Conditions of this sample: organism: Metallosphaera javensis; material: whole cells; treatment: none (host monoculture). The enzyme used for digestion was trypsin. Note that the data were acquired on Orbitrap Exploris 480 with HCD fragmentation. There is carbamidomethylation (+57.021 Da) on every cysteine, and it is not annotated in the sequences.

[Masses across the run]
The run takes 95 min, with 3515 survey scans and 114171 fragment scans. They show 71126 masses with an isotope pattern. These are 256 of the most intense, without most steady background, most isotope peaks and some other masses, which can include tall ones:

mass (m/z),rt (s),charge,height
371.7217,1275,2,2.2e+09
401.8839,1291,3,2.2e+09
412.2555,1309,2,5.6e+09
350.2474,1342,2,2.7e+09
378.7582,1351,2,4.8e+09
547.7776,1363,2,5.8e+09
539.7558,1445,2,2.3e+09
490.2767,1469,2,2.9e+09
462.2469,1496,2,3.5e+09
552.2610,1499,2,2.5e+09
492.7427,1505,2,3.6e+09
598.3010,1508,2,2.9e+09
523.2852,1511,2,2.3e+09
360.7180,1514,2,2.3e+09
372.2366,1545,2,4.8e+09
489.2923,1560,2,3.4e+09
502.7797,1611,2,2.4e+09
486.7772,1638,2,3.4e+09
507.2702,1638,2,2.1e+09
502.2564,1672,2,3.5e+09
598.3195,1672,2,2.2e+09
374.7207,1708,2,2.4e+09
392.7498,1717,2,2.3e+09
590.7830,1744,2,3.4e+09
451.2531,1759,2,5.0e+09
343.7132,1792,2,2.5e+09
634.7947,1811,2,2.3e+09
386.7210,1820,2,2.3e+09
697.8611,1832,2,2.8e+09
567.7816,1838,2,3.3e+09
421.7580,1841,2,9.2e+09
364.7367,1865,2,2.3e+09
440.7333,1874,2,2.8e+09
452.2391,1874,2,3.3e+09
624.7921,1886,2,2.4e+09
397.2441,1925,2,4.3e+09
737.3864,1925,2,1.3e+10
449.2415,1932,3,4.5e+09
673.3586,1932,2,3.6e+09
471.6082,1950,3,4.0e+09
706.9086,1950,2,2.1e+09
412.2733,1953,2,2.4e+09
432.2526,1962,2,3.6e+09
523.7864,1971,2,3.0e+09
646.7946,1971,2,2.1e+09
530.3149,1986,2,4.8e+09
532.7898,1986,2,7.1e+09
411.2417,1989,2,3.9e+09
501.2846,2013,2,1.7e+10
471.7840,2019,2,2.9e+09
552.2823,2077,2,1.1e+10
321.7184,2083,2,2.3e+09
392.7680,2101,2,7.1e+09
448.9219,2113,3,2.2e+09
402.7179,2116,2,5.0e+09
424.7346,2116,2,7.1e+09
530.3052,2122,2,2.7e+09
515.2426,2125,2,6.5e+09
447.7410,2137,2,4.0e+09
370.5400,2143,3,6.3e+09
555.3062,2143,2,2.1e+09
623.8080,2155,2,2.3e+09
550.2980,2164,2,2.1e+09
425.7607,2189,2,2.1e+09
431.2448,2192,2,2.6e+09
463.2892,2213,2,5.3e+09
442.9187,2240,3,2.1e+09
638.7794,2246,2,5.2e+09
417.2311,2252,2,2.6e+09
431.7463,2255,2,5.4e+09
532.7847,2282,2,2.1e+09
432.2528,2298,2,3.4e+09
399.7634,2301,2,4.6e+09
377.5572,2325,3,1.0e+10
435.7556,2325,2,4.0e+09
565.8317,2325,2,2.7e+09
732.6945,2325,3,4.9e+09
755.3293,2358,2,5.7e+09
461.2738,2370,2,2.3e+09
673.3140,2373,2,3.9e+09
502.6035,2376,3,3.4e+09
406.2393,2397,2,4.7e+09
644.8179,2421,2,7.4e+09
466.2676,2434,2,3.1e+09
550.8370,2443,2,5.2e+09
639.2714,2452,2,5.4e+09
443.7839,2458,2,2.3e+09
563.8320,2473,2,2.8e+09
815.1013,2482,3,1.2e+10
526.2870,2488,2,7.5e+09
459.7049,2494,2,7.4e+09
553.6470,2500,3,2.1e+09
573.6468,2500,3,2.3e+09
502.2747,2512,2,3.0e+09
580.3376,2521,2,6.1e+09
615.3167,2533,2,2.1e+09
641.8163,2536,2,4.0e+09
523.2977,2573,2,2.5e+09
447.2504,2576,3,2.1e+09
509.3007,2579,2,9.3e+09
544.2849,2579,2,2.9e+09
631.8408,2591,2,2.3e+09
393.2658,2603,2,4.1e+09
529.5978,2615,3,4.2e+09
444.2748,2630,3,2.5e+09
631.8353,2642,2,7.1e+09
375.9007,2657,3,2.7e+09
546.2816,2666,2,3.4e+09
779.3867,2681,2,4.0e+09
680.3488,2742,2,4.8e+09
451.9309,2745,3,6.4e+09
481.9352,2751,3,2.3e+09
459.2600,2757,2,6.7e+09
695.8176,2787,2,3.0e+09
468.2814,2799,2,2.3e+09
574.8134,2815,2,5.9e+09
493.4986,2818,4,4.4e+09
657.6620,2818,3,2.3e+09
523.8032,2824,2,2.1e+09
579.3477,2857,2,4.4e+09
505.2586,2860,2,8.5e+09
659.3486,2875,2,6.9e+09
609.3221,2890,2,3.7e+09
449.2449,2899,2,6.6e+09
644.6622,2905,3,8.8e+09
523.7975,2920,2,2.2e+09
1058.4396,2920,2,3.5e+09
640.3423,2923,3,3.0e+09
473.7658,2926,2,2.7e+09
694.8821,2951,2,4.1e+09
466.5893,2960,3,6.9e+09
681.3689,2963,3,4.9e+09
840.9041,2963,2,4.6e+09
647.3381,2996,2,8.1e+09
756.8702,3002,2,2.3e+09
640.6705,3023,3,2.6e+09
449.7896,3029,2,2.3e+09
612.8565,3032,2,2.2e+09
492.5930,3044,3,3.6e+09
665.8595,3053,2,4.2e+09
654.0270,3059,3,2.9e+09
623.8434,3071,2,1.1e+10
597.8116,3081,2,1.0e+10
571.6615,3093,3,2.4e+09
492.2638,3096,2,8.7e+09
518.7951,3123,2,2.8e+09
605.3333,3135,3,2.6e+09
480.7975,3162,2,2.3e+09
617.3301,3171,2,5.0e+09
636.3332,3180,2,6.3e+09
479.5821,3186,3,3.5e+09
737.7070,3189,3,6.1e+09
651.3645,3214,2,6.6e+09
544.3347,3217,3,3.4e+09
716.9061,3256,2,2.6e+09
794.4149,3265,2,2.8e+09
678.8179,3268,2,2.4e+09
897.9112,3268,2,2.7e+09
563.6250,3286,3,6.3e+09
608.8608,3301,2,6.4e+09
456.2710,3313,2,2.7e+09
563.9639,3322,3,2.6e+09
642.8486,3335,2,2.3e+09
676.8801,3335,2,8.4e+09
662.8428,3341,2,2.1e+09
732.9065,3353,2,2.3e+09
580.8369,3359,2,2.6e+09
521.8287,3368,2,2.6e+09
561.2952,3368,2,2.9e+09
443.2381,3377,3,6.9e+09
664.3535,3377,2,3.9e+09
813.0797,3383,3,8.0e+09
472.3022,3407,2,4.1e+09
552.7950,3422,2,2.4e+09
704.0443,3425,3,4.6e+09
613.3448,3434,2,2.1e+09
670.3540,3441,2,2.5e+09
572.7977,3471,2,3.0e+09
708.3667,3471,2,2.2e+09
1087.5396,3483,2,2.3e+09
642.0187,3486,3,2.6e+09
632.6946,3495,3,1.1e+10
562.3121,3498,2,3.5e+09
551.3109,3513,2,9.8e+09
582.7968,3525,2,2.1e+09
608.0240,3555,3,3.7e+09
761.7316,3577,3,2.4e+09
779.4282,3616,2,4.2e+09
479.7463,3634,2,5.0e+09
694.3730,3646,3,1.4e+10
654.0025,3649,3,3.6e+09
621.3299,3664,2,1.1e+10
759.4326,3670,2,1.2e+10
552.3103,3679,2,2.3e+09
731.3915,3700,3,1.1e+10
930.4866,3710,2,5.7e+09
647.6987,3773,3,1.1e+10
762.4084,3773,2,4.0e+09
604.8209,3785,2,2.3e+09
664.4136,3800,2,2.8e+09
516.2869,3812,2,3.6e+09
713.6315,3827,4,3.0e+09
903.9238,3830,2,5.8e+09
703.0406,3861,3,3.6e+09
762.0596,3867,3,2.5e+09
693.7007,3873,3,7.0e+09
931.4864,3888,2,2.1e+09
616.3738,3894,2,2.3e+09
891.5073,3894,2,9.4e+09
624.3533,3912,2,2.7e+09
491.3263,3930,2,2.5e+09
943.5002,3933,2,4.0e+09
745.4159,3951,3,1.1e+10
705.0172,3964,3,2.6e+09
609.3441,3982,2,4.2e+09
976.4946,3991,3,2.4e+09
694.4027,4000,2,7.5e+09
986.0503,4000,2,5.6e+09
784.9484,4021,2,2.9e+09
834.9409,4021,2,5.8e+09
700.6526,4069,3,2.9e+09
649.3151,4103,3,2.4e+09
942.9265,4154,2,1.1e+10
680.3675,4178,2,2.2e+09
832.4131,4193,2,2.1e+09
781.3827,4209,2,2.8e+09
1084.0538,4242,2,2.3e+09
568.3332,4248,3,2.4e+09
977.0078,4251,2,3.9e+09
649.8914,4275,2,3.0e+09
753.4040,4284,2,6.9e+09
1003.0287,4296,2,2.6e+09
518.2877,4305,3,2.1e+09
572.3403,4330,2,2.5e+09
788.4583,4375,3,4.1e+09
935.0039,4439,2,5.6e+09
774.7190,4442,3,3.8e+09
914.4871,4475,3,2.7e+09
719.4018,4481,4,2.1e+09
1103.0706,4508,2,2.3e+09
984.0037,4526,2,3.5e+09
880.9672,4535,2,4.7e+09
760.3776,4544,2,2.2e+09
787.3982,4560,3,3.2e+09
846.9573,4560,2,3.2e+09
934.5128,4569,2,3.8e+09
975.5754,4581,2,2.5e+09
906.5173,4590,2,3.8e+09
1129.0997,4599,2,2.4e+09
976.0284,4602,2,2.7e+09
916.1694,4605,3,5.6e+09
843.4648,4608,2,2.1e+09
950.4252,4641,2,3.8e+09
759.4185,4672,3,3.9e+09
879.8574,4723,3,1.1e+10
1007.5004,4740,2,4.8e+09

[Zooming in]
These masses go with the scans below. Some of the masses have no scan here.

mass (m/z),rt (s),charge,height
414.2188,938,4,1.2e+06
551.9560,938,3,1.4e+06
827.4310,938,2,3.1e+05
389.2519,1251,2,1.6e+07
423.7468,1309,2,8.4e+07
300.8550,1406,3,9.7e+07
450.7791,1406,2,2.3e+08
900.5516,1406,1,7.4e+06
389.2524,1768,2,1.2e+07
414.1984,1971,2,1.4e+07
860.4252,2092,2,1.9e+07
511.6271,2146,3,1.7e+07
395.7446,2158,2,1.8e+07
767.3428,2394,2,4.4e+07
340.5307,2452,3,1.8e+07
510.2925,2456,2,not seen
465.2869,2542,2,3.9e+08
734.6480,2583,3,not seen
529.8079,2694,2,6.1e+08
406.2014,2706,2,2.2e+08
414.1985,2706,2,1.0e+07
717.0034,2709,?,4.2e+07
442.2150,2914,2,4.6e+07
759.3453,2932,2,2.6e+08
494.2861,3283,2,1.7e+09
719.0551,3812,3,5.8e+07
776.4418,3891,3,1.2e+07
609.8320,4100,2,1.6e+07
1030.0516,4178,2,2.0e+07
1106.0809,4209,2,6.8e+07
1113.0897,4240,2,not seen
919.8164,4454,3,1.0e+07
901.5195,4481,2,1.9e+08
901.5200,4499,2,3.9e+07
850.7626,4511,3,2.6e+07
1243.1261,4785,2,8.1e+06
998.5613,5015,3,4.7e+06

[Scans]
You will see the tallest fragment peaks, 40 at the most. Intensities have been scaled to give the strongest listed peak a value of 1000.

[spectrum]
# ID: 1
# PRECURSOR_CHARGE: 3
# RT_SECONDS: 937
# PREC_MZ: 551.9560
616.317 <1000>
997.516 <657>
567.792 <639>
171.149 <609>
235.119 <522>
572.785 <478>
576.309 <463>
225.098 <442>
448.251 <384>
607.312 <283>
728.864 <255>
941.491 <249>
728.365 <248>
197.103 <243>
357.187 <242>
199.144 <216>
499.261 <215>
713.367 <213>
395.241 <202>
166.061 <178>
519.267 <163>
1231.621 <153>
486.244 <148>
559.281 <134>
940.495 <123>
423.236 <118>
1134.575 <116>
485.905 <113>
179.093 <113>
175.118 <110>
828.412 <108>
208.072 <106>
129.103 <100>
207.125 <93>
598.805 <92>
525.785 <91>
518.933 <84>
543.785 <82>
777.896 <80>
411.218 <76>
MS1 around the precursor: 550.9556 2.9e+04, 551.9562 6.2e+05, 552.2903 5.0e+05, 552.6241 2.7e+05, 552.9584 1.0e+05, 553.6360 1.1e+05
Hits: {"VVSHPHGGGLHQSVSR": "99%"}
Peaks accounted for: 171.149 [a2], 175.118 [y1], 197.103 [internal SH-CO], 199.144 [b2], 207.125 [internal HP-CO], 225.098 [internal SH], 235.119 [internal HP], 357.187 [y6(2+)], 395.241 [a4], 423.236 [b4], 448.251 [y4], 499.261 [y10(2+)], 518.933 [y15(3+)], 519.267 [internal PHGGGL], 559.281 [y5-NH3], 567.792 [y11(2+)], 576.309 [y5], 607.312 [y12-H2O(2+)], 616.317 [y12(2+)], 713.367 [y6], 728.365 [y14(2+)], 728.864 [y14(2+) isotope], 777.896 [y15(2+)], 828.412 [b9], 940.495 [y9], 941.491 [b10], 997.516 [y10], 1134.575 [y11], 1231.621 [y12]

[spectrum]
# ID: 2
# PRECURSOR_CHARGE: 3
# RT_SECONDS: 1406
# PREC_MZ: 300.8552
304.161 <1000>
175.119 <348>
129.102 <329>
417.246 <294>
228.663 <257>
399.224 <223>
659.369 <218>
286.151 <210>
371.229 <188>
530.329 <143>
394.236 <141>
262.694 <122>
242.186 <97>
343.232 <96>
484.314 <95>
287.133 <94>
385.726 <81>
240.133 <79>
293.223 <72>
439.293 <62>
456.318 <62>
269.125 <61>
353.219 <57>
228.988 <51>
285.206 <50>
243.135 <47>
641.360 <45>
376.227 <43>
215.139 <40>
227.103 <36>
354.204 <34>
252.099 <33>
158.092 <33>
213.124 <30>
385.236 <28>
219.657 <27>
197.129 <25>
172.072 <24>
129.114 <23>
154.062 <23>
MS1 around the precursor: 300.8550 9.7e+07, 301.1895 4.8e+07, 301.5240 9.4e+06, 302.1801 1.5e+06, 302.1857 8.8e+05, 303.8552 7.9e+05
Hits: {"LKEIIER": "99%"}
Peaks accounted for: 129.114 [imm R], 158.092 [y1-NH3], 175.119 [y1], 215.139 [internal EI-CO], 242.186 [b2], 243.135 [internal EI], 286.151 [y2-H2O], 287.133 [y2-NH3], 304.161 [y2], 343.232 [a3], 353.219 [b3-H2O], 354.204 [b3-NH3], 371.229 [b3], 385.236 [y6-H2O(2+)], 385.726 [y6-NH3(2+)], 394.236 [y6(2+)], 417.246 [y3], 456.318 [a4], 484.314 [b4], 530.329 [y4], 641.360 [y5-H2O], 659.369 [y5]

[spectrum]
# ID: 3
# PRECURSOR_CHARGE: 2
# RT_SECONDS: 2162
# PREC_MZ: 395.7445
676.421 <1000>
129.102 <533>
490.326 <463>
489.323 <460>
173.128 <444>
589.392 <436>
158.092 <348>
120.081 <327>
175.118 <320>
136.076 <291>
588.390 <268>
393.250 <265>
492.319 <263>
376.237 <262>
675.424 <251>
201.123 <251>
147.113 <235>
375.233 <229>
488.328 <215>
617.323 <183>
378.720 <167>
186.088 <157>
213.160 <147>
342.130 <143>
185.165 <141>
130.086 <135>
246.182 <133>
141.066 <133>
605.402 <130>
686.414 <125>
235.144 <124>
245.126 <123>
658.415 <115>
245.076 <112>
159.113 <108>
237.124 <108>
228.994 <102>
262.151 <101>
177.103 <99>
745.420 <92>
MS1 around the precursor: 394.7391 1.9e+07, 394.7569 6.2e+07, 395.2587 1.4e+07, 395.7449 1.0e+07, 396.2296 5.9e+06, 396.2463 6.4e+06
Hits: {"NALVFVK": "85%"}
Peaks accounted for: 120.081 [imm F], 129.102 [y1-H2O], 130.086 [y1-NH3], 147.113 [y1], 158.092 [a2], 186.088 [b2], 246.182 [y2], 393.250 [y3], 492.319 [y4], 605.402 [y5]

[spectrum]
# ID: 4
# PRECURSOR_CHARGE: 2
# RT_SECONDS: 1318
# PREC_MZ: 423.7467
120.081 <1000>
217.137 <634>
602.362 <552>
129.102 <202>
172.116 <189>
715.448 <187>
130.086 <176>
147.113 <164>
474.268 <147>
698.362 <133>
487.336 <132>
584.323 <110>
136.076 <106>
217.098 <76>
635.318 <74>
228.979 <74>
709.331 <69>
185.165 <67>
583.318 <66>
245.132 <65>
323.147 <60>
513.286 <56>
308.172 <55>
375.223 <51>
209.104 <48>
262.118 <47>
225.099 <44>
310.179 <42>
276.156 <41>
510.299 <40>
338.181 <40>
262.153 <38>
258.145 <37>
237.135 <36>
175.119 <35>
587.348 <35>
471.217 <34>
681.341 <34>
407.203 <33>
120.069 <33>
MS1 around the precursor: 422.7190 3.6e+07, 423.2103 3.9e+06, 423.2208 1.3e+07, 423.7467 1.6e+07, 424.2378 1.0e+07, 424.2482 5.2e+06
Hits: {"MIDALRK": "90%"}
Peaks accounted for: 129.102 [y1-H2O], 130.086 [y1-NH3], 147.113 [y1], 217.137 [a2], 245.132 [b2], 487.336 [y4], 602.362 [y5], 715.448 [y6]

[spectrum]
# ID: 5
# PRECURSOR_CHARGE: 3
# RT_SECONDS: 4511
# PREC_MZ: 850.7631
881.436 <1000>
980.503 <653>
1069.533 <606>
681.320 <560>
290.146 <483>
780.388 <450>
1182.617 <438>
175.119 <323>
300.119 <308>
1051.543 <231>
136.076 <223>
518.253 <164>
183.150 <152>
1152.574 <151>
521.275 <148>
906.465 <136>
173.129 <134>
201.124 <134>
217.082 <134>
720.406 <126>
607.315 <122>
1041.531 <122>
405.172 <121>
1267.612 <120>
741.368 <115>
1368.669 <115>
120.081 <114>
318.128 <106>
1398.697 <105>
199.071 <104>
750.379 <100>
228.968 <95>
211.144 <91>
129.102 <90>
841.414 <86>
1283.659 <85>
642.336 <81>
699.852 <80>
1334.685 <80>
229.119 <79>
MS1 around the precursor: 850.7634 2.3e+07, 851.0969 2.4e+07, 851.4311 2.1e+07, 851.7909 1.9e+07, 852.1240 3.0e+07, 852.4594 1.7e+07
Hits: {"LDIGAHIEGYITDTAVTVYLDDR": "99%"}
Peaks accounted for: 136.076 [imm Y], 175.119 [y1], 199.071 [internal TD-H2O], 201.124 [a2], 217.082 [internal TD], 229.119 [b2], 290.146 [y2], 300.119 [internal TDT-H2O], 318.128 [internal TDT], 405.172 [y3], 518.253 [y4], 607.315 [b6], 642.336 [b12(2+)], 681.320 [y5], 699.852 [b13(2+)], 720.406 [b7], 741.368 [y13(2+)], 750.379 [b14(2+)], 780.388 [y6], 881.436 [y7], 906.465 [b9], 980.503 [y8], 1041.531 [a10], 1051.543 [y9], 1069.533 [b10], 1152.574 [y10], 1182.617 [b11], 1267.612 [y11], 1283.659 [b12], 1368.669 [y12], 1398.697 [b13]

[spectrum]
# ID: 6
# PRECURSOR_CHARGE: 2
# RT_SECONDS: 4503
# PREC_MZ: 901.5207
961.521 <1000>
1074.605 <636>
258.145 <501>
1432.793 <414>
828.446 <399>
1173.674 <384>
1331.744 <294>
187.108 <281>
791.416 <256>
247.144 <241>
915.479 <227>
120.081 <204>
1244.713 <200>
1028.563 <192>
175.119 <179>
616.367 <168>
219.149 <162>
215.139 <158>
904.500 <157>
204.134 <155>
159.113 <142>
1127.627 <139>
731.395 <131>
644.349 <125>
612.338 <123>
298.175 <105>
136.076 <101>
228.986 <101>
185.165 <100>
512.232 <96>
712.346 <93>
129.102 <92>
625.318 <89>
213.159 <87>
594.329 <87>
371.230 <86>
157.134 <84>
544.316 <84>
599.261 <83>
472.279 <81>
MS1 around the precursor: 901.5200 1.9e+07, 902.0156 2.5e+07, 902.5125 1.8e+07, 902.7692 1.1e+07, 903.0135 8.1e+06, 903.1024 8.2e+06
Hits: {"VFLTTLVISPDGEIIGK": "99%"}
Peaks accounted for: 120.081 [imm F], 129.102 [y1-H2O], 187.108 [y2-NH3], 204.134 [y2], 219.149 [a2], 247.144 [b2], 298.175 [internal ISP], 512.232 [internal PDGEI], 544.316 [b5-H2O], 616.367 [y6], 625.318 [internal PDGEII], 731.395 [y7], 828.446 [y8], 915.479 [y9], 1028.563 [y10], 1127.627 [y11]

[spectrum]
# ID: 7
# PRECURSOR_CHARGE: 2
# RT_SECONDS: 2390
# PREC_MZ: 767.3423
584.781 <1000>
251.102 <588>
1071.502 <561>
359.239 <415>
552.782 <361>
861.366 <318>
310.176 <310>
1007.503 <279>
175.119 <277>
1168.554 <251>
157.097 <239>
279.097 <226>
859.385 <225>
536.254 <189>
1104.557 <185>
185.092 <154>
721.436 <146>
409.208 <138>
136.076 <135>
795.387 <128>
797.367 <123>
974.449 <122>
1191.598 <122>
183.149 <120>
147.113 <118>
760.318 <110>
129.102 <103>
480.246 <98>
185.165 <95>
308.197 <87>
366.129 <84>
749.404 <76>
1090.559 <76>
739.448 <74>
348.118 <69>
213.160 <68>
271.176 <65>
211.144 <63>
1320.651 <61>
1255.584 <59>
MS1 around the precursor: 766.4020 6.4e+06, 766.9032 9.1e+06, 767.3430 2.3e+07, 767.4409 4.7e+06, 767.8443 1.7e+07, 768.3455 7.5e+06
Hits: {"DYSPPITSTM(ox)DYK": "99%"}
Peaks accounted for: 129.102 [y1-H2O], 136.076 [imm Y], 147.113 [y1], 157.097 [internal SP-CO], 183.149 [internal PI-CO], 185.092 [internal SP], 211.144 [internal PI], 251.102 [a2], 279.097 [b2], 308.197 [internal PPI], 310.176 [y2], 348.118 [b3-H2O], 366.129 [b3], 536.254 [y9(2+)], 552.782 [y10-CH4SO(2+)], 584.781 [y10(2+)], 760.318 [y6], 797.367 [y7-CH4SO], 861.366 [y7], 974.449 [y8], 1007.503 [y9-CH4SO], 1071.502 [y9], 1104.557 [y10-CH4SO], 1168.554 [y10], 1255.584 [y11]

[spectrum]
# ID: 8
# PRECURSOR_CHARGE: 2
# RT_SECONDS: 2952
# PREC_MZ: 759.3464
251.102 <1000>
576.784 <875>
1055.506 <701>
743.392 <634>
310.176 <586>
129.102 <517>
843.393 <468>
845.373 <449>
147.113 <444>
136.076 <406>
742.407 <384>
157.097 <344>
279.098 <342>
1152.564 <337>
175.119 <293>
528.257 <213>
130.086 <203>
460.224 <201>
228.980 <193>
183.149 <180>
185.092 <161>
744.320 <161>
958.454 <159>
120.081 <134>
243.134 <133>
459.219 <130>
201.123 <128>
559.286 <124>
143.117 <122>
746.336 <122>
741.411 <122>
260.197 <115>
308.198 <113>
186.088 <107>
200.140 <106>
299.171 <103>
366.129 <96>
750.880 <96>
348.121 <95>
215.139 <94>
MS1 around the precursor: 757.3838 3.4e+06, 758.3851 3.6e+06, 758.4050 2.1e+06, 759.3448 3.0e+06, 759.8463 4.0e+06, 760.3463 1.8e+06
Compared with scan 7, the neutral mass is about 15.99 Da lighter. Recurring here: that scan's b2, b3, y1 and y2. Shifted by that mass, divided by the ion's charge: that scan's y6 to 744.320, y7 to 845.373, y8 to 958.454, y9 to 1055.506, y9(2+) to 528.257.
Hits: {"DYSPPITSTMDYK": "99%"}
Peaks accounted for: 129.102 [y1-H2O], 130.086 [y1-NH3], 136.076 [imm Y], 147.113 [y1], 157.097 [internal SP-CO], 185.092 [internal SP], 215.139 [internal IT], 251.102 [a2], 279.098 [b2], 308.198 [internal PPI], 310.176 [y2], 348.121 [b3-H2O], 366.129 [b3], 528.257 [y9(2+)], 576.784 [y10(2+)], 744.320 [y6], 843.393 [b8-H2O], 845.373 [y7], 958.454 [y8], 1055.506 [y9], 1152.564 [y10]

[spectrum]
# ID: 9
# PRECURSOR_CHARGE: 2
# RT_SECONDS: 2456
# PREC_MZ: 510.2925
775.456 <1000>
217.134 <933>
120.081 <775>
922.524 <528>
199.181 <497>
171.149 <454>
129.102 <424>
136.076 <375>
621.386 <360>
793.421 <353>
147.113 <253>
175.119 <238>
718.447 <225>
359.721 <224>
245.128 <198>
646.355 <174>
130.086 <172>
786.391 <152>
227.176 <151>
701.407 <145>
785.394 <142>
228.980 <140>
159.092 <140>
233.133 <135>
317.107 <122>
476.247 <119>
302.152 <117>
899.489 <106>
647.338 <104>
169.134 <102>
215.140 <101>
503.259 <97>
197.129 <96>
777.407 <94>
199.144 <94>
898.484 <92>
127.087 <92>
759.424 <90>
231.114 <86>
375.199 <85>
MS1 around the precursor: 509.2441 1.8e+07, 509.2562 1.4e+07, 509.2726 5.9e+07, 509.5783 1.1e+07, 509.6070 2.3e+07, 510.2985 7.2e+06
Hits: {"PFGPPVHIR": "99%"}
Peaks accounted for: 120.081 [imm F], 169.134 [internal PV-CO], 175.119 [y1], 197.129 [internal PV], 217.134 [a2], 245.128 [b2], 302.152 [b3], 359.721 [y6(2+)], 621.386 [y5], 701.407 [y6-NH3], 718.447 [y6], 775.456 [y7], 922.524 [y8]

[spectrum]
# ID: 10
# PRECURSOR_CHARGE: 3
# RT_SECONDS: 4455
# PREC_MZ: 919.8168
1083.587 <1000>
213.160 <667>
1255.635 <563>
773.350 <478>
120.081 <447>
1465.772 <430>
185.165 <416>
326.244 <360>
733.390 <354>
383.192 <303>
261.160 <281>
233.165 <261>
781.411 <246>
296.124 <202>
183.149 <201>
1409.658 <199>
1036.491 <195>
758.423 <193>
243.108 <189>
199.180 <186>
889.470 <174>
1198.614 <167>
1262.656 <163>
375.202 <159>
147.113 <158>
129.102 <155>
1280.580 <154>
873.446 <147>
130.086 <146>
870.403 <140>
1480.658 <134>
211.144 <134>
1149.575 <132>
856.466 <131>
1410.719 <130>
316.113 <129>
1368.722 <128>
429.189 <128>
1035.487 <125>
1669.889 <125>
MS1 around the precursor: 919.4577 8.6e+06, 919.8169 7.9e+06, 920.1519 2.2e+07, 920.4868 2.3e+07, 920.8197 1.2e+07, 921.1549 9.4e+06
Hits: {"ISEEMLGRIFNPLGDPLDNGPMVIK picked at isotope +2": "90%"}
Peaks accounted for: 120.081 [imm F], 129.102 [y1-H2O], 130.086 [y1-NH3], 147.113 [y1], 375.202 [internal IFN], 383.192 [internal PLGD], 733.390 [y14(2+)], 758.423 [y7], 781.411 [y15-H2O(2+)], 873.446 [y8], 1083.587 [y10], 1198.614 [y11], 1255.635 [y12], 1368.722 [y13], 1465.772 [y14]

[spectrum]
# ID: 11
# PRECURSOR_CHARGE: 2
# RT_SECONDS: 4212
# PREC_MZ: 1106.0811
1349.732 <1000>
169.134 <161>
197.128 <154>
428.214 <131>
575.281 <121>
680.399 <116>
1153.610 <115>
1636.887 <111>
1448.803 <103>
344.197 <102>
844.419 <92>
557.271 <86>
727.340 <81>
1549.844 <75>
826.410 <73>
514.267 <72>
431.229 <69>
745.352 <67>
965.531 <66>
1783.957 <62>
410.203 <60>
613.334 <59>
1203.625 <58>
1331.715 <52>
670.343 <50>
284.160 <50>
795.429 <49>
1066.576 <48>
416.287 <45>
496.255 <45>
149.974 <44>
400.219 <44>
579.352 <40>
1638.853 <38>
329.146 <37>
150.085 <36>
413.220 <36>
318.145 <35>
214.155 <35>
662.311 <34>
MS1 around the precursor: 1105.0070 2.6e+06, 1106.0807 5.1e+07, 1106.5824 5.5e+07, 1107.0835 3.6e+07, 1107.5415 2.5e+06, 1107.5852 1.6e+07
Hits: {"SGSPVFSTVPVSTGLDTYGLVK": "99%"}
Peaks accounted for: 169.134 [internal PV-CO], 197.128 [internal PV], 284.160 [internal SPV], 329.146 [b4], 344.197 [internal PVF], 400.219 [a5], 410.203 [b5-H2O], 416.287 [y4], 428.214 [b5], 431.229 [internal SPVF], 557.271 [b6-H2O], 575.281 [b6], 579.352 [y5], 662.311 [b7], 680.399 [y6], 745.352 [b8-H2O], 795.429 [y7], 844.419 [b9-H2O], 965.531 [y9], 1066.576 [y10], 1153.610 [y11], 1331.715 [y13-H2O], 1349.732 [y13], 1448.803 [y14], 1549.844 [y15], 1636.887 [y16], 1783.957 [y17]

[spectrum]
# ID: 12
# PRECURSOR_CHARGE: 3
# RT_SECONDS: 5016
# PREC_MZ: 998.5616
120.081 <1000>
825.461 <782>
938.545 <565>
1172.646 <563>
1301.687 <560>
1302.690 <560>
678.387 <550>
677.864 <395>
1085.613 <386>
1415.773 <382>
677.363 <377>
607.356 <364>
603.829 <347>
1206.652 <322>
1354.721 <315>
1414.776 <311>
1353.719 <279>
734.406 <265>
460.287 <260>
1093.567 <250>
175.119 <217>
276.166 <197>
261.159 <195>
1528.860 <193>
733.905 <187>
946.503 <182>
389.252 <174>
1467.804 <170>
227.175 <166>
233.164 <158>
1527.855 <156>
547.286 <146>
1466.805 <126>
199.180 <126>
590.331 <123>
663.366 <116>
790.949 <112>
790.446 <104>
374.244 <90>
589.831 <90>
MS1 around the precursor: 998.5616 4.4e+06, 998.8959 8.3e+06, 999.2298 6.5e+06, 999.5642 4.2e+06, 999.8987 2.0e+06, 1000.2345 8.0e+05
Hits: {"FTEAQKGLAFLFILLESFLFAFALTR": "90%"}
Peaks accounted for: 120.081 [imm F], 175.119 [y1], 199.180 [internal IL-CO], 227.175 [internal IL], 233.164 [internal FL-CO], 261.159 [internal FL], 276.166 [y2], 374.244 [internal LFI], 389.252 [y3], 460.287 [y4], 547.286 [b10(2+)], 590.331 [y5-NH3], 603.829 [b11(2+)], 607.356 [y5], 677.363 [b12(2+)], 677.864 [b12(2+) isotope], 678.387 [y6], 733.905 [b13(2+)], 734.406 [b13(2+) isotope], 790.446 [b14(2+)], 790.949 [b14(2+) isotope], 825.461 [y7], 938.545 [y8], 946.503 [b9], 1085.613 [y9], 1093.567 [b10], 1172.646 [y10], 1206.652 [b11], 1301.687 [y11], 1302.690 [y11 isotope], 1353.719 [b12], 1354.721 [b12 isotope], 1414.776 [y12], 1415.773 [y12 isotope], 1466.805 [b13], 1467.804 [b13 isotope], 1527.855 [y13], 1528.860 [y13 isotope]

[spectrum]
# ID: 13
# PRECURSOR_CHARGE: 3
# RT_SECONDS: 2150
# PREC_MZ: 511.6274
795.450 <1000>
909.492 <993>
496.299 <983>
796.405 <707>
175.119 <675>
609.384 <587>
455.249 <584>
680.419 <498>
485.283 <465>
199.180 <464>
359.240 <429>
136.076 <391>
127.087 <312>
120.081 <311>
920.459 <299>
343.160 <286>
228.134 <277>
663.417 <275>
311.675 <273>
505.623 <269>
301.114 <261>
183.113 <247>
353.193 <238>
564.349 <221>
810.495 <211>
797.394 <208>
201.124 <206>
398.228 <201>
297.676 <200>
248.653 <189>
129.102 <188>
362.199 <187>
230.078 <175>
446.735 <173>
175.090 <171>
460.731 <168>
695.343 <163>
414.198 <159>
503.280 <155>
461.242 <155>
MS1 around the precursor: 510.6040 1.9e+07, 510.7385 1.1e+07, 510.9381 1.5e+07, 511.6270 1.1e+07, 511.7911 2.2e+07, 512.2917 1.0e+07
Hits: {"RISAGHTFVIYIR": "99%"}
Peaks accounted for: 120.081 [imm F], 127.087 [b2-NH3(2+)], 136.076 [imm Y], 175.119 [y1], 311.675 [b6(2+)], 353.193 [b7-H2O(2+)], 362.199 [b7(2+)], 485.283 [b5], 505.623 [precursor-H2O(3+)], 564.349 [y4], 663.417 [y5], 810.495 [y6]

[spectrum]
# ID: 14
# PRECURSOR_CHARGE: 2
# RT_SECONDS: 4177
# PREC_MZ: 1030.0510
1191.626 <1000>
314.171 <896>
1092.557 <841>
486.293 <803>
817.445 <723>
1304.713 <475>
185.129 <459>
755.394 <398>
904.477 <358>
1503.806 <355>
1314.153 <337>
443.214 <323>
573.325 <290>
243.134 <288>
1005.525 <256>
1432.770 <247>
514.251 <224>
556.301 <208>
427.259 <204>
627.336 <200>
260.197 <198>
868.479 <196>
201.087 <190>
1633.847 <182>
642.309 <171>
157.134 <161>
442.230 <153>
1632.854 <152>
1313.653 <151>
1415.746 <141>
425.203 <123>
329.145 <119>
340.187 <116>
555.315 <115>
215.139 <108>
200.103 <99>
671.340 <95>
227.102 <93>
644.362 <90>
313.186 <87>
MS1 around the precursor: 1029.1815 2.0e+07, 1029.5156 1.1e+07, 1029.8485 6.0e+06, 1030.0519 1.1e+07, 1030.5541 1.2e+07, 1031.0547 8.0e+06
Hits: {"IAELEAQIVSTSPFSPELK": "99%"}
Peaks accounted for: 157.134 [a2], 185.129 [b2], 200.103 [internal AQ], 201.087 [internal AE], 215.139 [internal EL-CO], 227.102 [internal PE], 243.134 [internal EL], 260.197 [y2], 313.186 [internal AQI], 314.171 [b3], 329.145 [internal EAQ], 340.187 [internal PEL], 427.259 [b4], 442.230 [internal LEAQ], 443.214 [internal AELE], 486.293 [y4], 555.315 [y5-H2O], 556.301 [b5], 573.325 [y5], 627.336 [b6], 671.340 [internal PFSPEL], 755.394 [b7], 817.445 [y7], 868.479 [b8], 904.477 [y8], 1005.525 [y9], 1092.557 [y10], 1191.626 [y11], 1304.713 [y12], 1415.746 [y13-NH3], 1432.770 [y13], 1503.806 [y14], 1632.854 [y15], 1633.847 [y15 isotope]

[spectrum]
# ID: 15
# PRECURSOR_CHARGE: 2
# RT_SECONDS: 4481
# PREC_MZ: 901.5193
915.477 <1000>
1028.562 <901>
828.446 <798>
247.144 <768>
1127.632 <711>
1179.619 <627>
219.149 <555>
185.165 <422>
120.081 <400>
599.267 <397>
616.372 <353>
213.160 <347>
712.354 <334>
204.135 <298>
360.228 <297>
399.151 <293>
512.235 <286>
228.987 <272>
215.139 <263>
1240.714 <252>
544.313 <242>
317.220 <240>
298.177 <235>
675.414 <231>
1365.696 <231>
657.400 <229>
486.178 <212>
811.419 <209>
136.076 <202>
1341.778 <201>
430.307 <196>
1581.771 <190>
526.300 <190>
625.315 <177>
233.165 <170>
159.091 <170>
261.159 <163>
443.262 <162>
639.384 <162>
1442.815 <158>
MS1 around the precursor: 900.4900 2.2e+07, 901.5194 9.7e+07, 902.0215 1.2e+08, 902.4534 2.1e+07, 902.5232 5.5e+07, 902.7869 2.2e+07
The same precursor as scan 6 and at about the same time. The peaks in common include scan 6's b2, y2, y6, y8, y9, y10 and y11.
Hits: {"VFLTTLVISPDGEIIGK": "99%"}
Peaks accounted for: 120.081 [imm F], 185.165 [internal LV-CO], 204.135 [y2], 213.160 [internal LV], 215.139 [internal LT], 219.149 [a2], 233.165 [internal FL-CO], 247.144 [b2], 261.159 [internal FL], 298.177 [internal ISP], 317.220 [y3], 360.228 [b3], 399.151 [internal PDGE], 430.307 [y4], 443.262 [b4-H2O], 512.235 [internal PDGEI], 544.313 [b5-H2O], 616.372 [y6], 657.400 [b6-H2O], 675.414 [b6], 811.419 [y8-NH3], 828.446 [y8], 915.477 [y9], 1028.562 [y10], 1127.632 [y11], 1240.714 [y12], 1341.778 [y13], 1442.815 [y14]

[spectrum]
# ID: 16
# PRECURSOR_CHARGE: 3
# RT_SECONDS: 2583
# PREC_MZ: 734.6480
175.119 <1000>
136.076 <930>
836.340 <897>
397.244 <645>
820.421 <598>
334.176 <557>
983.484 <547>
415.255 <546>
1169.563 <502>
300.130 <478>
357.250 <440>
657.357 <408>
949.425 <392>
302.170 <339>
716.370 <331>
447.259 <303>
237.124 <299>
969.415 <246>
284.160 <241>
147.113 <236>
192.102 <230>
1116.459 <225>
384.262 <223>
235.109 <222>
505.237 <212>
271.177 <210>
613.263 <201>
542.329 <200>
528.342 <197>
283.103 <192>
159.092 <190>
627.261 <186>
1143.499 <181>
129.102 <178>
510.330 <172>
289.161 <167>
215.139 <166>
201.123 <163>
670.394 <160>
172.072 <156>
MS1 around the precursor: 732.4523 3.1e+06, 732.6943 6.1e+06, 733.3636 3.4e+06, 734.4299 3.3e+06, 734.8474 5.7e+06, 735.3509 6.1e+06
Hits: {"YTGDEHNELGHISEDSENR": "90%"}
Peaks accounted for: 136.076 [imm Y], 175.119 [y1], 237.124 [a2], 289.161 [y2], 505.237 [y4], 627.261 [b11(2+)], 836.340 [y7], 949.425 [y8], 969.415 [y17(2+)], 1116.459 [b10], 1143.499 [y10]

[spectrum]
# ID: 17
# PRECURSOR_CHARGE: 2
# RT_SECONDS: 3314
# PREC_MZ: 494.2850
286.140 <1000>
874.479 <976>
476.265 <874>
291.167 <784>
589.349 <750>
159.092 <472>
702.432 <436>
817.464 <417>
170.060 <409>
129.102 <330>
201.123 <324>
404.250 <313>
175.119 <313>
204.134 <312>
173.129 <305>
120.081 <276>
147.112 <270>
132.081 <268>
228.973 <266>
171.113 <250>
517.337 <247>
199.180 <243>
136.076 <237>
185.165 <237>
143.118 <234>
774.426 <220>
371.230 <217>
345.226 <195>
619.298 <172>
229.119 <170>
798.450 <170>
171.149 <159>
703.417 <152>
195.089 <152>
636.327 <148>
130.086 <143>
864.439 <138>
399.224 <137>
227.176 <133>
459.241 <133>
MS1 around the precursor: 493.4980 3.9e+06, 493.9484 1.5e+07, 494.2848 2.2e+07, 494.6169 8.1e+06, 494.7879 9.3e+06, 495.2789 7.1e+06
Hits: unknown

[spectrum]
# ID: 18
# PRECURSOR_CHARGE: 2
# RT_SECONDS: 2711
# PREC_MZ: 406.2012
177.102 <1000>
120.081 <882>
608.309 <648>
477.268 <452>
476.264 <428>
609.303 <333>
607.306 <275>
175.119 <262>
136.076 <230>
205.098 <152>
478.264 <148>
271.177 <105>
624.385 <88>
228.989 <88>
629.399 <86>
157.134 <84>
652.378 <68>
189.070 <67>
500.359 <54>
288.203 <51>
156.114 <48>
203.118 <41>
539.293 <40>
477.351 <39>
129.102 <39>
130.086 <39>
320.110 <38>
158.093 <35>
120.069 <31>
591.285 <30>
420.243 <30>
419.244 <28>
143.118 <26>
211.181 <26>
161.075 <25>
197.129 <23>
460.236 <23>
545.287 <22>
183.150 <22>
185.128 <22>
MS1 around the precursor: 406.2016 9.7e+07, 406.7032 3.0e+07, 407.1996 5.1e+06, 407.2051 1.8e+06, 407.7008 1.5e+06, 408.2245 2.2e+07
Hits: {"GFMGMLR": "99%"}
Peaks accounted for: 120.081 [imm F], 158.093 [y1-NH3], 161.075 [internal MG-CO], 175.119 [y1], 177.102 [a2], 189.070 [internal MG], 205.098 [b2], 271.177 [y2-NH3], 288.203 [y2], 320.110 [internal MGM], 419.244 [y3], 476.264 [y4], 607.306 [y5]

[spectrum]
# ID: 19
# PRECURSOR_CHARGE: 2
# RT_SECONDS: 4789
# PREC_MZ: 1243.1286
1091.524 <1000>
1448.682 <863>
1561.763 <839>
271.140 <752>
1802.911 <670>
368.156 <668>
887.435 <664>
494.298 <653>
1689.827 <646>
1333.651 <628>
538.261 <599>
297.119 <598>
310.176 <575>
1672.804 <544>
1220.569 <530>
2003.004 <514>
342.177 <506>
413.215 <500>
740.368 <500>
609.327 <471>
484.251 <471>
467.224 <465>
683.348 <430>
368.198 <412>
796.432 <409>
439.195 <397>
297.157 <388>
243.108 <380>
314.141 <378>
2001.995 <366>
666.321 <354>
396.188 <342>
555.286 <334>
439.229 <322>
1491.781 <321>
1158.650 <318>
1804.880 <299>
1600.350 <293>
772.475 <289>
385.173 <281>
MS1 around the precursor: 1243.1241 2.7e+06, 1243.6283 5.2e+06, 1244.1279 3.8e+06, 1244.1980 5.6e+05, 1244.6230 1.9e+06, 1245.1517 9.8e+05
Hits: {"VGNAAAAQLQLDLEGFFMDALYK": "99%"}
Peaks accounted for: 243.108 [internal GNA], 271.140 [b3], 310.176 [y2], 342.177 [b4], 396.188 [b5-NH3], 413.215 [b5], 467.224 [b6-NH3], 484.251 [b6], 494.298 [y4], 538.261 [b7-NH3], 555.286 [b7], 609.327 [y5], 666.321 [b8-NH3], 683.348 [b8], 740.368 [y6], 796.432 [b9], 887.435 [y7], 1091.524 [y9], 1220.569 [y10], 1333.651 [y11], 1448.682 [y12], 1561.763 [y13], 1672.804 [y14-NH3], 1689.827 [y14], 1802.911 [y15], 2001.995 [y17], 2003.004 [y17 isotope]

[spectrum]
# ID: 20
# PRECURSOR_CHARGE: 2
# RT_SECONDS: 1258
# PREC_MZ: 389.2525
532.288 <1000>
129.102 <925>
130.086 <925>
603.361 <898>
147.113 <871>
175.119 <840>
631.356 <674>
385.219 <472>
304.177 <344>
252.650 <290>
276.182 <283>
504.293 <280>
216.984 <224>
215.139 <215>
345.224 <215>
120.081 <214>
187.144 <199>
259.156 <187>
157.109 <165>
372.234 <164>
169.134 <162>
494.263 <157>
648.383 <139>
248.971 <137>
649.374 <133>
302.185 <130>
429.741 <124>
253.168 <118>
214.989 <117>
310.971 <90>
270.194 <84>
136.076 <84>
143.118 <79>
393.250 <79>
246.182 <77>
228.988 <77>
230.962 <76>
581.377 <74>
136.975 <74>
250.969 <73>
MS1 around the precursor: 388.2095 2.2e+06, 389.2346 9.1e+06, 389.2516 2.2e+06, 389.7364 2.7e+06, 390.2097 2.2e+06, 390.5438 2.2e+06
Hits: {"PVHILAK": "30%"}
Peaks accounted for: 129.102 [y1-H2O], 130.086 [y1-NH3], 147.113 [y1], 169.134 [a2], 581.377 [y5]

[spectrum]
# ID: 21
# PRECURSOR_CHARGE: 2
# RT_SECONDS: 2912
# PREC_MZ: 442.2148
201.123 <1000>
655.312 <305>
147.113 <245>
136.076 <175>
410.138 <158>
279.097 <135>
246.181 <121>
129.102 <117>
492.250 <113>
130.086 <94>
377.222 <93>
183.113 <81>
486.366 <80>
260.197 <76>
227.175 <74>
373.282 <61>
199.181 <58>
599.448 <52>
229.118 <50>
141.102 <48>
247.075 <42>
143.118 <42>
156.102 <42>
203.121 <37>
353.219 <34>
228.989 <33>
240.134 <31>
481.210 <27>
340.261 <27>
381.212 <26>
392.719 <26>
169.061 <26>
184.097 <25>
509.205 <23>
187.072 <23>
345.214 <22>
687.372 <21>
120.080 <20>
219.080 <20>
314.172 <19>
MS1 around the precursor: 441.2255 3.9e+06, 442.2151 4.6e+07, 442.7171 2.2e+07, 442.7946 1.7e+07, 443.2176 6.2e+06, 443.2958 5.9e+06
Hits: {"DLYDMVK": "99%"}
Peaks accounted for: 129.102 [y1-H2O], 130.086 [y1-NH3], 136.076 [imm Y], 147.113 [y1], 201.123 [a2], 219.080 [internal DM-CO], 229.118 [b2], 246.181 [y2], 247.075 [internal DM], 279.097 [internal YD], 377.222 [y3], 410.138 [internal YDM], 492.250 [y4], 509.205 [internal YDMV], 655.312 [y5]

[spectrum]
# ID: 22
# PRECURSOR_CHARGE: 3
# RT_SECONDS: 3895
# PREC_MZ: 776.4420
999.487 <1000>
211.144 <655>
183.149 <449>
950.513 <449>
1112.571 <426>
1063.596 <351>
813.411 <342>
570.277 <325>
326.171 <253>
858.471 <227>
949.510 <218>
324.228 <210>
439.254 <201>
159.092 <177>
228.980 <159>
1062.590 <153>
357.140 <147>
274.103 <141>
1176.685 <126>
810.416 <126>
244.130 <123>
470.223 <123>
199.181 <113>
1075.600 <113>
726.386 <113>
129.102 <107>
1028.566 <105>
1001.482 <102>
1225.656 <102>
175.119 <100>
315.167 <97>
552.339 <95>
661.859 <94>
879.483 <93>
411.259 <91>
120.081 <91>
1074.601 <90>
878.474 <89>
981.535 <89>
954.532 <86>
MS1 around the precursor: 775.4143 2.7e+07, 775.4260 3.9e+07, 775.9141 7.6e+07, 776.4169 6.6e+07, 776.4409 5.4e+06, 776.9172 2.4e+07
Hits: {"LISQKPVIFSWGLGLTQTGGPK": "55%"}
Peaks accounted for: 120.081 [imm F], 129.102 [y1-H2O], 159.092 [imm W], 199.181 [a2], 858.471 [y9], 879.483 [y17(2+)], 954.532 [y10-NH3], 1028.566 [y11]

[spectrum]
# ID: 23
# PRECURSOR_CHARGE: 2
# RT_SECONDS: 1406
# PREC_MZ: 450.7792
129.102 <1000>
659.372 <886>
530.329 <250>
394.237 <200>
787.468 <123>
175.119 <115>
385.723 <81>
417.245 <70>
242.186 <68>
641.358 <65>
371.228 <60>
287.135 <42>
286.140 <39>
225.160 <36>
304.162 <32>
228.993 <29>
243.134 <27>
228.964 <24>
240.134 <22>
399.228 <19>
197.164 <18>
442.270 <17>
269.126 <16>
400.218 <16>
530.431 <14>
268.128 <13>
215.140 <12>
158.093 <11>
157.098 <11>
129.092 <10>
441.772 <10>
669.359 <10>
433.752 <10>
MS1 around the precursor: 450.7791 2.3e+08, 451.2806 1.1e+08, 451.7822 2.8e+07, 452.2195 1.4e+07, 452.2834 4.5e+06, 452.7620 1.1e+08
Same neutral mass as scan 2, at another charge and at about the same time. Shared peaks include that scan's b2, b3, y1, y2, y3, y4, y5 and y6(2+).
Hits: {"LKEIIER": "99%"}
Peaks accounted for: 158.093 [y1-NH3], 175.119 [y1], 215.140 [internal EI-CO], 225.160 [b2-NH3], 242.186 [b2], 243.134 [internal EI], 287.135 [y2-NH3], 304.162 [y2], 371.228 [b3], 385.723 [y6-NH3(2+)], 394.237 [y6(2+)], 400.218 [y3-NH3], 417.245 [y3], 441.772 [precursor-H2O(2+)], 442.270 [precursor-NH3(2+)], 530.329 [y4], 641.358 [y5-H2O], 659.372 [y5], 787.468 [y6]

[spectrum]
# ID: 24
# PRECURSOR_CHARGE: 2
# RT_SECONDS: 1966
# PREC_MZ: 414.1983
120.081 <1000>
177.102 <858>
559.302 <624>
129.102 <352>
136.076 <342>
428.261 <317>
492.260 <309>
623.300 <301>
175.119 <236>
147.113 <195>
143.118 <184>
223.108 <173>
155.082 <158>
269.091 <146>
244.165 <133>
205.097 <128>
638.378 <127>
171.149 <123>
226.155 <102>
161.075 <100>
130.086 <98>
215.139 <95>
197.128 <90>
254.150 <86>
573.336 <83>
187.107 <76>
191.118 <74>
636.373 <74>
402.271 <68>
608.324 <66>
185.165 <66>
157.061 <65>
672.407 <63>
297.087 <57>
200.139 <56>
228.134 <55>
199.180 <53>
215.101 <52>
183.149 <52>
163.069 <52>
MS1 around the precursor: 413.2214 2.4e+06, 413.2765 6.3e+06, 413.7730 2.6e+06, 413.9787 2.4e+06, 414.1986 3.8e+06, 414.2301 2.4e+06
Compared with scan 18, this peptide measures about 15.99 Da heavier. Recurring here: scan 18's b2 and y1. Shifted by that mass: scan 18's y4 to 492.260, y5 to 623.300.
Hits: {"GFMGM(ox)LR": "90%"}
Peaks accounted for: 120.081 [imm F], 175.119 [y1], 177.102 [a2], 205.097 [b2], 428.261 [y4-CH4SO], 492.260 [y4], 559.302 [y5-CH4SO], 623.300 [y5]

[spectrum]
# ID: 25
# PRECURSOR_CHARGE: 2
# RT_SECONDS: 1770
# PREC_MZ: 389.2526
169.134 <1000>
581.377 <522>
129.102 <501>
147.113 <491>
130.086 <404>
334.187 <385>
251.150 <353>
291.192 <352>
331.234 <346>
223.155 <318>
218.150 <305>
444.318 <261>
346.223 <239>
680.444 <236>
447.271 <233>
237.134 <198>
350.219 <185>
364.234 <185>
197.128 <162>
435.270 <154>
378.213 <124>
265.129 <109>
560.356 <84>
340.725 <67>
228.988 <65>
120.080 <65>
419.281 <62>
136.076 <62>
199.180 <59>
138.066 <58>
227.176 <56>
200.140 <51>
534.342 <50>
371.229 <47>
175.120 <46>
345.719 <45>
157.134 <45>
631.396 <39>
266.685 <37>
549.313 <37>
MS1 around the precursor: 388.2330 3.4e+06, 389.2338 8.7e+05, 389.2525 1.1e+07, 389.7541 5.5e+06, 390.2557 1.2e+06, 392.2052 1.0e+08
Hits: {"PVHILAK": "99%"}
Peaks accounted for: 129.102 [y1-H2O], 130.086 [y1-NH3], 147.113 [y1], 169.134 [a2], 197.128 [b2], 199.180 [internal IL-CO], 200.140 [y2-H2O], 218.150 [y2], 223.155 [internal HI-CO], 227.176 [internal IL], 237.134 [internal VH], 251.150 [internal HI], 291.192 [y5(2+)], 331.234 [y3], 334.187 [b3], 340.725 [y6(2+)], 350.219 [internal VHI], 364.234 [internal HIL], 435.270 [internal HILA], 444.318 [y4], 447.271 [b4], 560.356 [b5], 581.377 [y5], 631.396 [b6], 680.444 [y6]

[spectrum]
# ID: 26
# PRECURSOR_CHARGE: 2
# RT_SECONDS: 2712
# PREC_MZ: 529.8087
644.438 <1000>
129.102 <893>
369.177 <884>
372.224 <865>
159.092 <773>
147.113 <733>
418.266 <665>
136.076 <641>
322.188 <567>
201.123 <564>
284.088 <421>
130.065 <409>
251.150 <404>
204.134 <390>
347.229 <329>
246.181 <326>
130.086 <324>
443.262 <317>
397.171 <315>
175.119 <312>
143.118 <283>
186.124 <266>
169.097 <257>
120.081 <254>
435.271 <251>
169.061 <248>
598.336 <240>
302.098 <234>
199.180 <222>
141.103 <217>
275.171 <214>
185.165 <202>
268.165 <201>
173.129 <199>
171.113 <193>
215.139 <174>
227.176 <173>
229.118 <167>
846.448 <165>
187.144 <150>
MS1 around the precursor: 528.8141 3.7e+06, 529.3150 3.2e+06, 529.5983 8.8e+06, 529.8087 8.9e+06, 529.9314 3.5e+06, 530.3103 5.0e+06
Hits: {"EGDILIATVK": "98%"}
Peaks accounted for: 129.102 [y1-H2O], 130.086 [y1-NH3], 147.113 [y1], 169.061 [b2-H2O], 246.181 [y2], 284.088 [b3-H2O], 302.098 [b3], 347.229 [y3], 397.171 [b4-H2O], 418.266 [y4], 644.438 [y6]
Probable co-eluting peptide: LHALYWDNMAPAGK/3 at m/z 529.60, with 204.134 [y2], 251.150 [b2], 275.171 [y3], 322.188 [b3], 372.224 [y4], 435.271 [b4], 443.262 [y5], 598.336 [b5]

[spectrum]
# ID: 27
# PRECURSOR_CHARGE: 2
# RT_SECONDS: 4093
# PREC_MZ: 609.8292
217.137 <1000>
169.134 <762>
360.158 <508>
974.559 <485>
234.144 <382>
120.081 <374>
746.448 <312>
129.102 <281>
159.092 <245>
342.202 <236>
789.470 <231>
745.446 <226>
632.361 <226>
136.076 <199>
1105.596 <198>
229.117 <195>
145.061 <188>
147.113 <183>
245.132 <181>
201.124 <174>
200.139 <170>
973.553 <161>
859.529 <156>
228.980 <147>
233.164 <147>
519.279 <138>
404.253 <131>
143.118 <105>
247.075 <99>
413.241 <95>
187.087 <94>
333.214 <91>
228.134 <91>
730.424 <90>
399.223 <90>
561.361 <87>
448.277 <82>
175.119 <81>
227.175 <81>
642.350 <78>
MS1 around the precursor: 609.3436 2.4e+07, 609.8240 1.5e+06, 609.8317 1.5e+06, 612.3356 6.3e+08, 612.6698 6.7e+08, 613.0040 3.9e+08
Hits: {"SGDGIDILTISK": "85%"}
Peaks accounted for: 129.102 [y1-H2O], 145.061 [b2], 147.113 [y1], 234.144 [y2], 448.277 [y4], 561.361 [y5], 789.470 [y7]

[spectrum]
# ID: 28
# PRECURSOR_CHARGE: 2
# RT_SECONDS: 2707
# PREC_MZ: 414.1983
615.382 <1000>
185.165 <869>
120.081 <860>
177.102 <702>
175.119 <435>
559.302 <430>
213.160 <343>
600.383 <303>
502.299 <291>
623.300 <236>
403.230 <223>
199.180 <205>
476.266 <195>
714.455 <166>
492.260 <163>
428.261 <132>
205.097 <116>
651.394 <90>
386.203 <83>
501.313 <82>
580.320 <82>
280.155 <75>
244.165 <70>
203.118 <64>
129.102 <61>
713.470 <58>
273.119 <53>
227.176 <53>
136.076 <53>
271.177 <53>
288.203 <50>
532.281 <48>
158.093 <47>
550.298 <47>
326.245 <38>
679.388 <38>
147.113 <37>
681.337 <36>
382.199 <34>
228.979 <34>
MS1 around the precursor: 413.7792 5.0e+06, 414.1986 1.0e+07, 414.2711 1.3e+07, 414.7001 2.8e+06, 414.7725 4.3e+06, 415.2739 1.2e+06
The same precursor as scan 24, but 12 min later. A modification may sit on another residue here, which would move the fragments between the two sites. The peaks in common include that scan's b2, y1 and y5.
Hits: {"GFM(ox)GMLR": "50%", "GFMGM(ox)LR": "45%"}
The site of the modification is ambiguous.
Fragments explained for the first candidate: 120.081 [imm F], 158.093 [y1-NH3], 175.119 [y1], 177.102 [a2], 205.097 [b2], 271.177 [y2-NH3], 288.203 [y2], 382.199 [precursor-CH4SO(2+)], 476.266 [y4], 559.302 [y5-CH4SO], 623.300 [y5]

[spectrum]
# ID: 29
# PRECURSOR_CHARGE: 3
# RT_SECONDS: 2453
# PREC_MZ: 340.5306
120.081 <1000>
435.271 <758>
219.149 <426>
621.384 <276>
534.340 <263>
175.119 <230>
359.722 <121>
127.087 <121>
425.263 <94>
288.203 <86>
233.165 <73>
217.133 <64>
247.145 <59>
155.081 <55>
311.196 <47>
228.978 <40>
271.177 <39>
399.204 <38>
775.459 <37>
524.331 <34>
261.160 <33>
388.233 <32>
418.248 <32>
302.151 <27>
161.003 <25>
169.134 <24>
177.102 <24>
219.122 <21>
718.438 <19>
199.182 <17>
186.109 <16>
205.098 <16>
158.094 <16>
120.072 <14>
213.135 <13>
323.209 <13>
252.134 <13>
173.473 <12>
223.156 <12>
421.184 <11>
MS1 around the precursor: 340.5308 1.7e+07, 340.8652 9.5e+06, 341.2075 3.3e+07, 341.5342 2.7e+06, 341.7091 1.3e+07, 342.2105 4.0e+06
The same neutral mass as scan 9, in a different charge state and at about the same time. The peaks in common include that scan's b3, y1, y5, y6, y6(2+) and y7.
Hits: {"PFGPPVHIR": "99%"}
Peaks accounted for: 120.081 [imm F], 127.087 [internal GP-CO], 155.081 [internal GP], 158.094 [y1-NH3], 175.119 [y1], 177.102 [internal FG-CO], 205.098 [internal FG], 213.135 [y3(2+)], 217.133 [a2], 252.134 [internal GPP], 271.177 [y2-NH3], 288.203 [y2], 302.151 [b3], 311.196 [y5(2+)], 359.722 [y6(2+)], 388.233 [y7(2+)], 399.204 [b4], 425.263 [y3], 524.331 [y4], 621.384 [y5], 718.438 [y6], 775.459 [y7]

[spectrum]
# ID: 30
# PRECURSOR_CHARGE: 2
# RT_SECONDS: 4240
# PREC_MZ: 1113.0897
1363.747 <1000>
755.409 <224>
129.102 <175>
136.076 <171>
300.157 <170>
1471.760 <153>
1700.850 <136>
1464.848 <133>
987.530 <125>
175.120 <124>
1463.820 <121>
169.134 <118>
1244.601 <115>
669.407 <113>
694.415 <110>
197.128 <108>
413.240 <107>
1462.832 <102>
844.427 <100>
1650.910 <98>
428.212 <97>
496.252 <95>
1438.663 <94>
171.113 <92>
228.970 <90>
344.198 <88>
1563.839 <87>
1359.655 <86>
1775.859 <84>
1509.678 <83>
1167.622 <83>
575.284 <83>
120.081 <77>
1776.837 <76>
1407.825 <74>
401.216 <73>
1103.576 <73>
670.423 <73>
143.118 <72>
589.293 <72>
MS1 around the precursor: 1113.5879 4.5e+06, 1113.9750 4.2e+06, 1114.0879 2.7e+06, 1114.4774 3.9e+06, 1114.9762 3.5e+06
Hits: not identified

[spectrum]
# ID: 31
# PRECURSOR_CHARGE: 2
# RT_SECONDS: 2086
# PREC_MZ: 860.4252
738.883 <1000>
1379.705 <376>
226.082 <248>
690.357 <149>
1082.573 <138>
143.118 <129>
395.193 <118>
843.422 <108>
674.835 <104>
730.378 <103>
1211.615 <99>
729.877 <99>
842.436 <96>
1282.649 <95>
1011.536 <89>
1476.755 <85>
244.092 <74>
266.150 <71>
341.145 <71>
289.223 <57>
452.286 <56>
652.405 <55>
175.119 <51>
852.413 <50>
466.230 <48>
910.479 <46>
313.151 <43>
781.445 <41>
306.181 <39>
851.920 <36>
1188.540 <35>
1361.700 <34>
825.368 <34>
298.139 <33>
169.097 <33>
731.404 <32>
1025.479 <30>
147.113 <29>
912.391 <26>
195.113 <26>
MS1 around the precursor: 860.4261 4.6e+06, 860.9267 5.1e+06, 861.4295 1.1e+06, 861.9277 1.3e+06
Hits: none found

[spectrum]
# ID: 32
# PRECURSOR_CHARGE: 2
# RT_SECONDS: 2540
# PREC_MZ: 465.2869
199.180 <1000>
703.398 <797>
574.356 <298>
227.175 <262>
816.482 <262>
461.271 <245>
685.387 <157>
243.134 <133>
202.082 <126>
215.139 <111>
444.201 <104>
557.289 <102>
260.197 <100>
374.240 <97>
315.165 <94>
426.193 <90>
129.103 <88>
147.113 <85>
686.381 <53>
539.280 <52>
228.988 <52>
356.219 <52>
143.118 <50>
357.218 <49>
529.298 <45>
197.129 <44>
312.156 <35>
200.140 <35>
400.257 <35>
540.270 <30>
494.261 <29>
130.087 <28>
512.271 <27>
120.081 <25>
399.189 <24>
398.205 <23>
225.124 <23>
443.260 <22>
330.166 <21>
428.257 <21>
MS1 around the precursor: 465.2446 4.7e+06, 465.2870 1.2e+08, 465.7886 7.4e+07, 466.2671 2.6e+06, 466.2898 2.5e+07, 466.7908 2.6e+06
Hits: {"LLELSNIK": "99%"}
Peaks accounted for: 129.103 [y1-H2O], 130.087 [y1-NH3], 147.113 [y1], 199.180 [a2], 202.082 [internal SN], 215.139 [internal LE-CO], 225.124 [internal LE-H2O], 227.175 [b2], 243.134 [internal LE], 260.197 [y2], 312.156 [internal ELS-H2O], 315.165 [internal LSN], 330.166 [internal ELS], 356.219 [b3], 374.240 [y3], 443.260 [y4-H2O], 461.271 [y4], 574.356 [y5], 685.387 [y6-H2O], 703.398 [y6], 816.482 [y7]

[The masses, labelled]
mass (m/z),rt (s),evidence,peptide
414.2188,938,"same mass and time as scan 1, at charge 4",VVSHPHGGGLHQSVSR
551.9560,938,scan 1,VVSHPHGGGLHQSVSR
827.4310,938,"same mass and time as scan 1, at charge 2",VVSHPHGGGLHQSVSR
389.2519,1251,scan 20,PVHILAK (only a guess)
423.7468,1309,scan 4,MIDALRK
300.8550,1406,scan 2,LKEIIER
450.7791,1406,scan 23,LKEIIER
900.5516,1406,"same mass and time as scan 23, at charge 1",LKEIIER
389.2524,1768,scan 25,PVHILAK
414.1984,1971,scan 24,GFMGM(ox)LR
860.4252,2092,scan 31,unknown
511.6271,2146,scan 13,RISAGHTFVIYIR
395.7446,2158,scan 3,NALVFVK
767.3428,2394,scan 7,DYSPPITSTM(ox)DYK
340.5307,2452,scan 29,PFGPPVHIR
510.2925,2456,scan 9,PFGPPVHIR
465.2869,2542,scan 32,LLELSNIK
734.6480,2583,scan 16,YTGDEHNELGHISEDSENR
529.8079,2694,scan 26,EGDILIATVK
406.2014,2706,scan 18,GFMGMLR
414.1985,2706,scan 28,GFM(ox)GMLR (site uncertain)
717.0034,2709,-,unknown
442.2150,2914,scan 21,DLYDMVK
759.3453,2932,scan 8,DYSPPITSTMDYK
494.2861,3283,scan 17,unknown
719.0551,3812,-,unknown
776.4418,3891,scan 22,LISQKPVIFSWGLGLTQTGGPK (uncertain)
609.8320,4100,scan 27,SGDGIDILTISK
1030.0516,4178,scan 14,IAELEAQIVSTSPFSPELK
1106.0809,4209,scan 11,SGSPVFSTVPVSTGLDTYGLVK
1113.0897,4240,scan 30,unknown
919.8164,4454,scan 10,ISEEMLGRIFNPLGDPLDNGPMVIK picked at isotope +2
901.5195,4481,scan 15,VFLTTLVISPDGEIIGK
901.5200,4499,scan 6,VFLTTLVISPDGEIIGK
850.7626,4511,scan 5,LDIGAHIEGYITDTAVTVYLDDR
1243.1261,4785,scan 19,VGNAAAAQLQLDLEGFFMDALYK
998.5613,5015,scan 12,FTEAQKGLAFLFILLESFLFAFALTR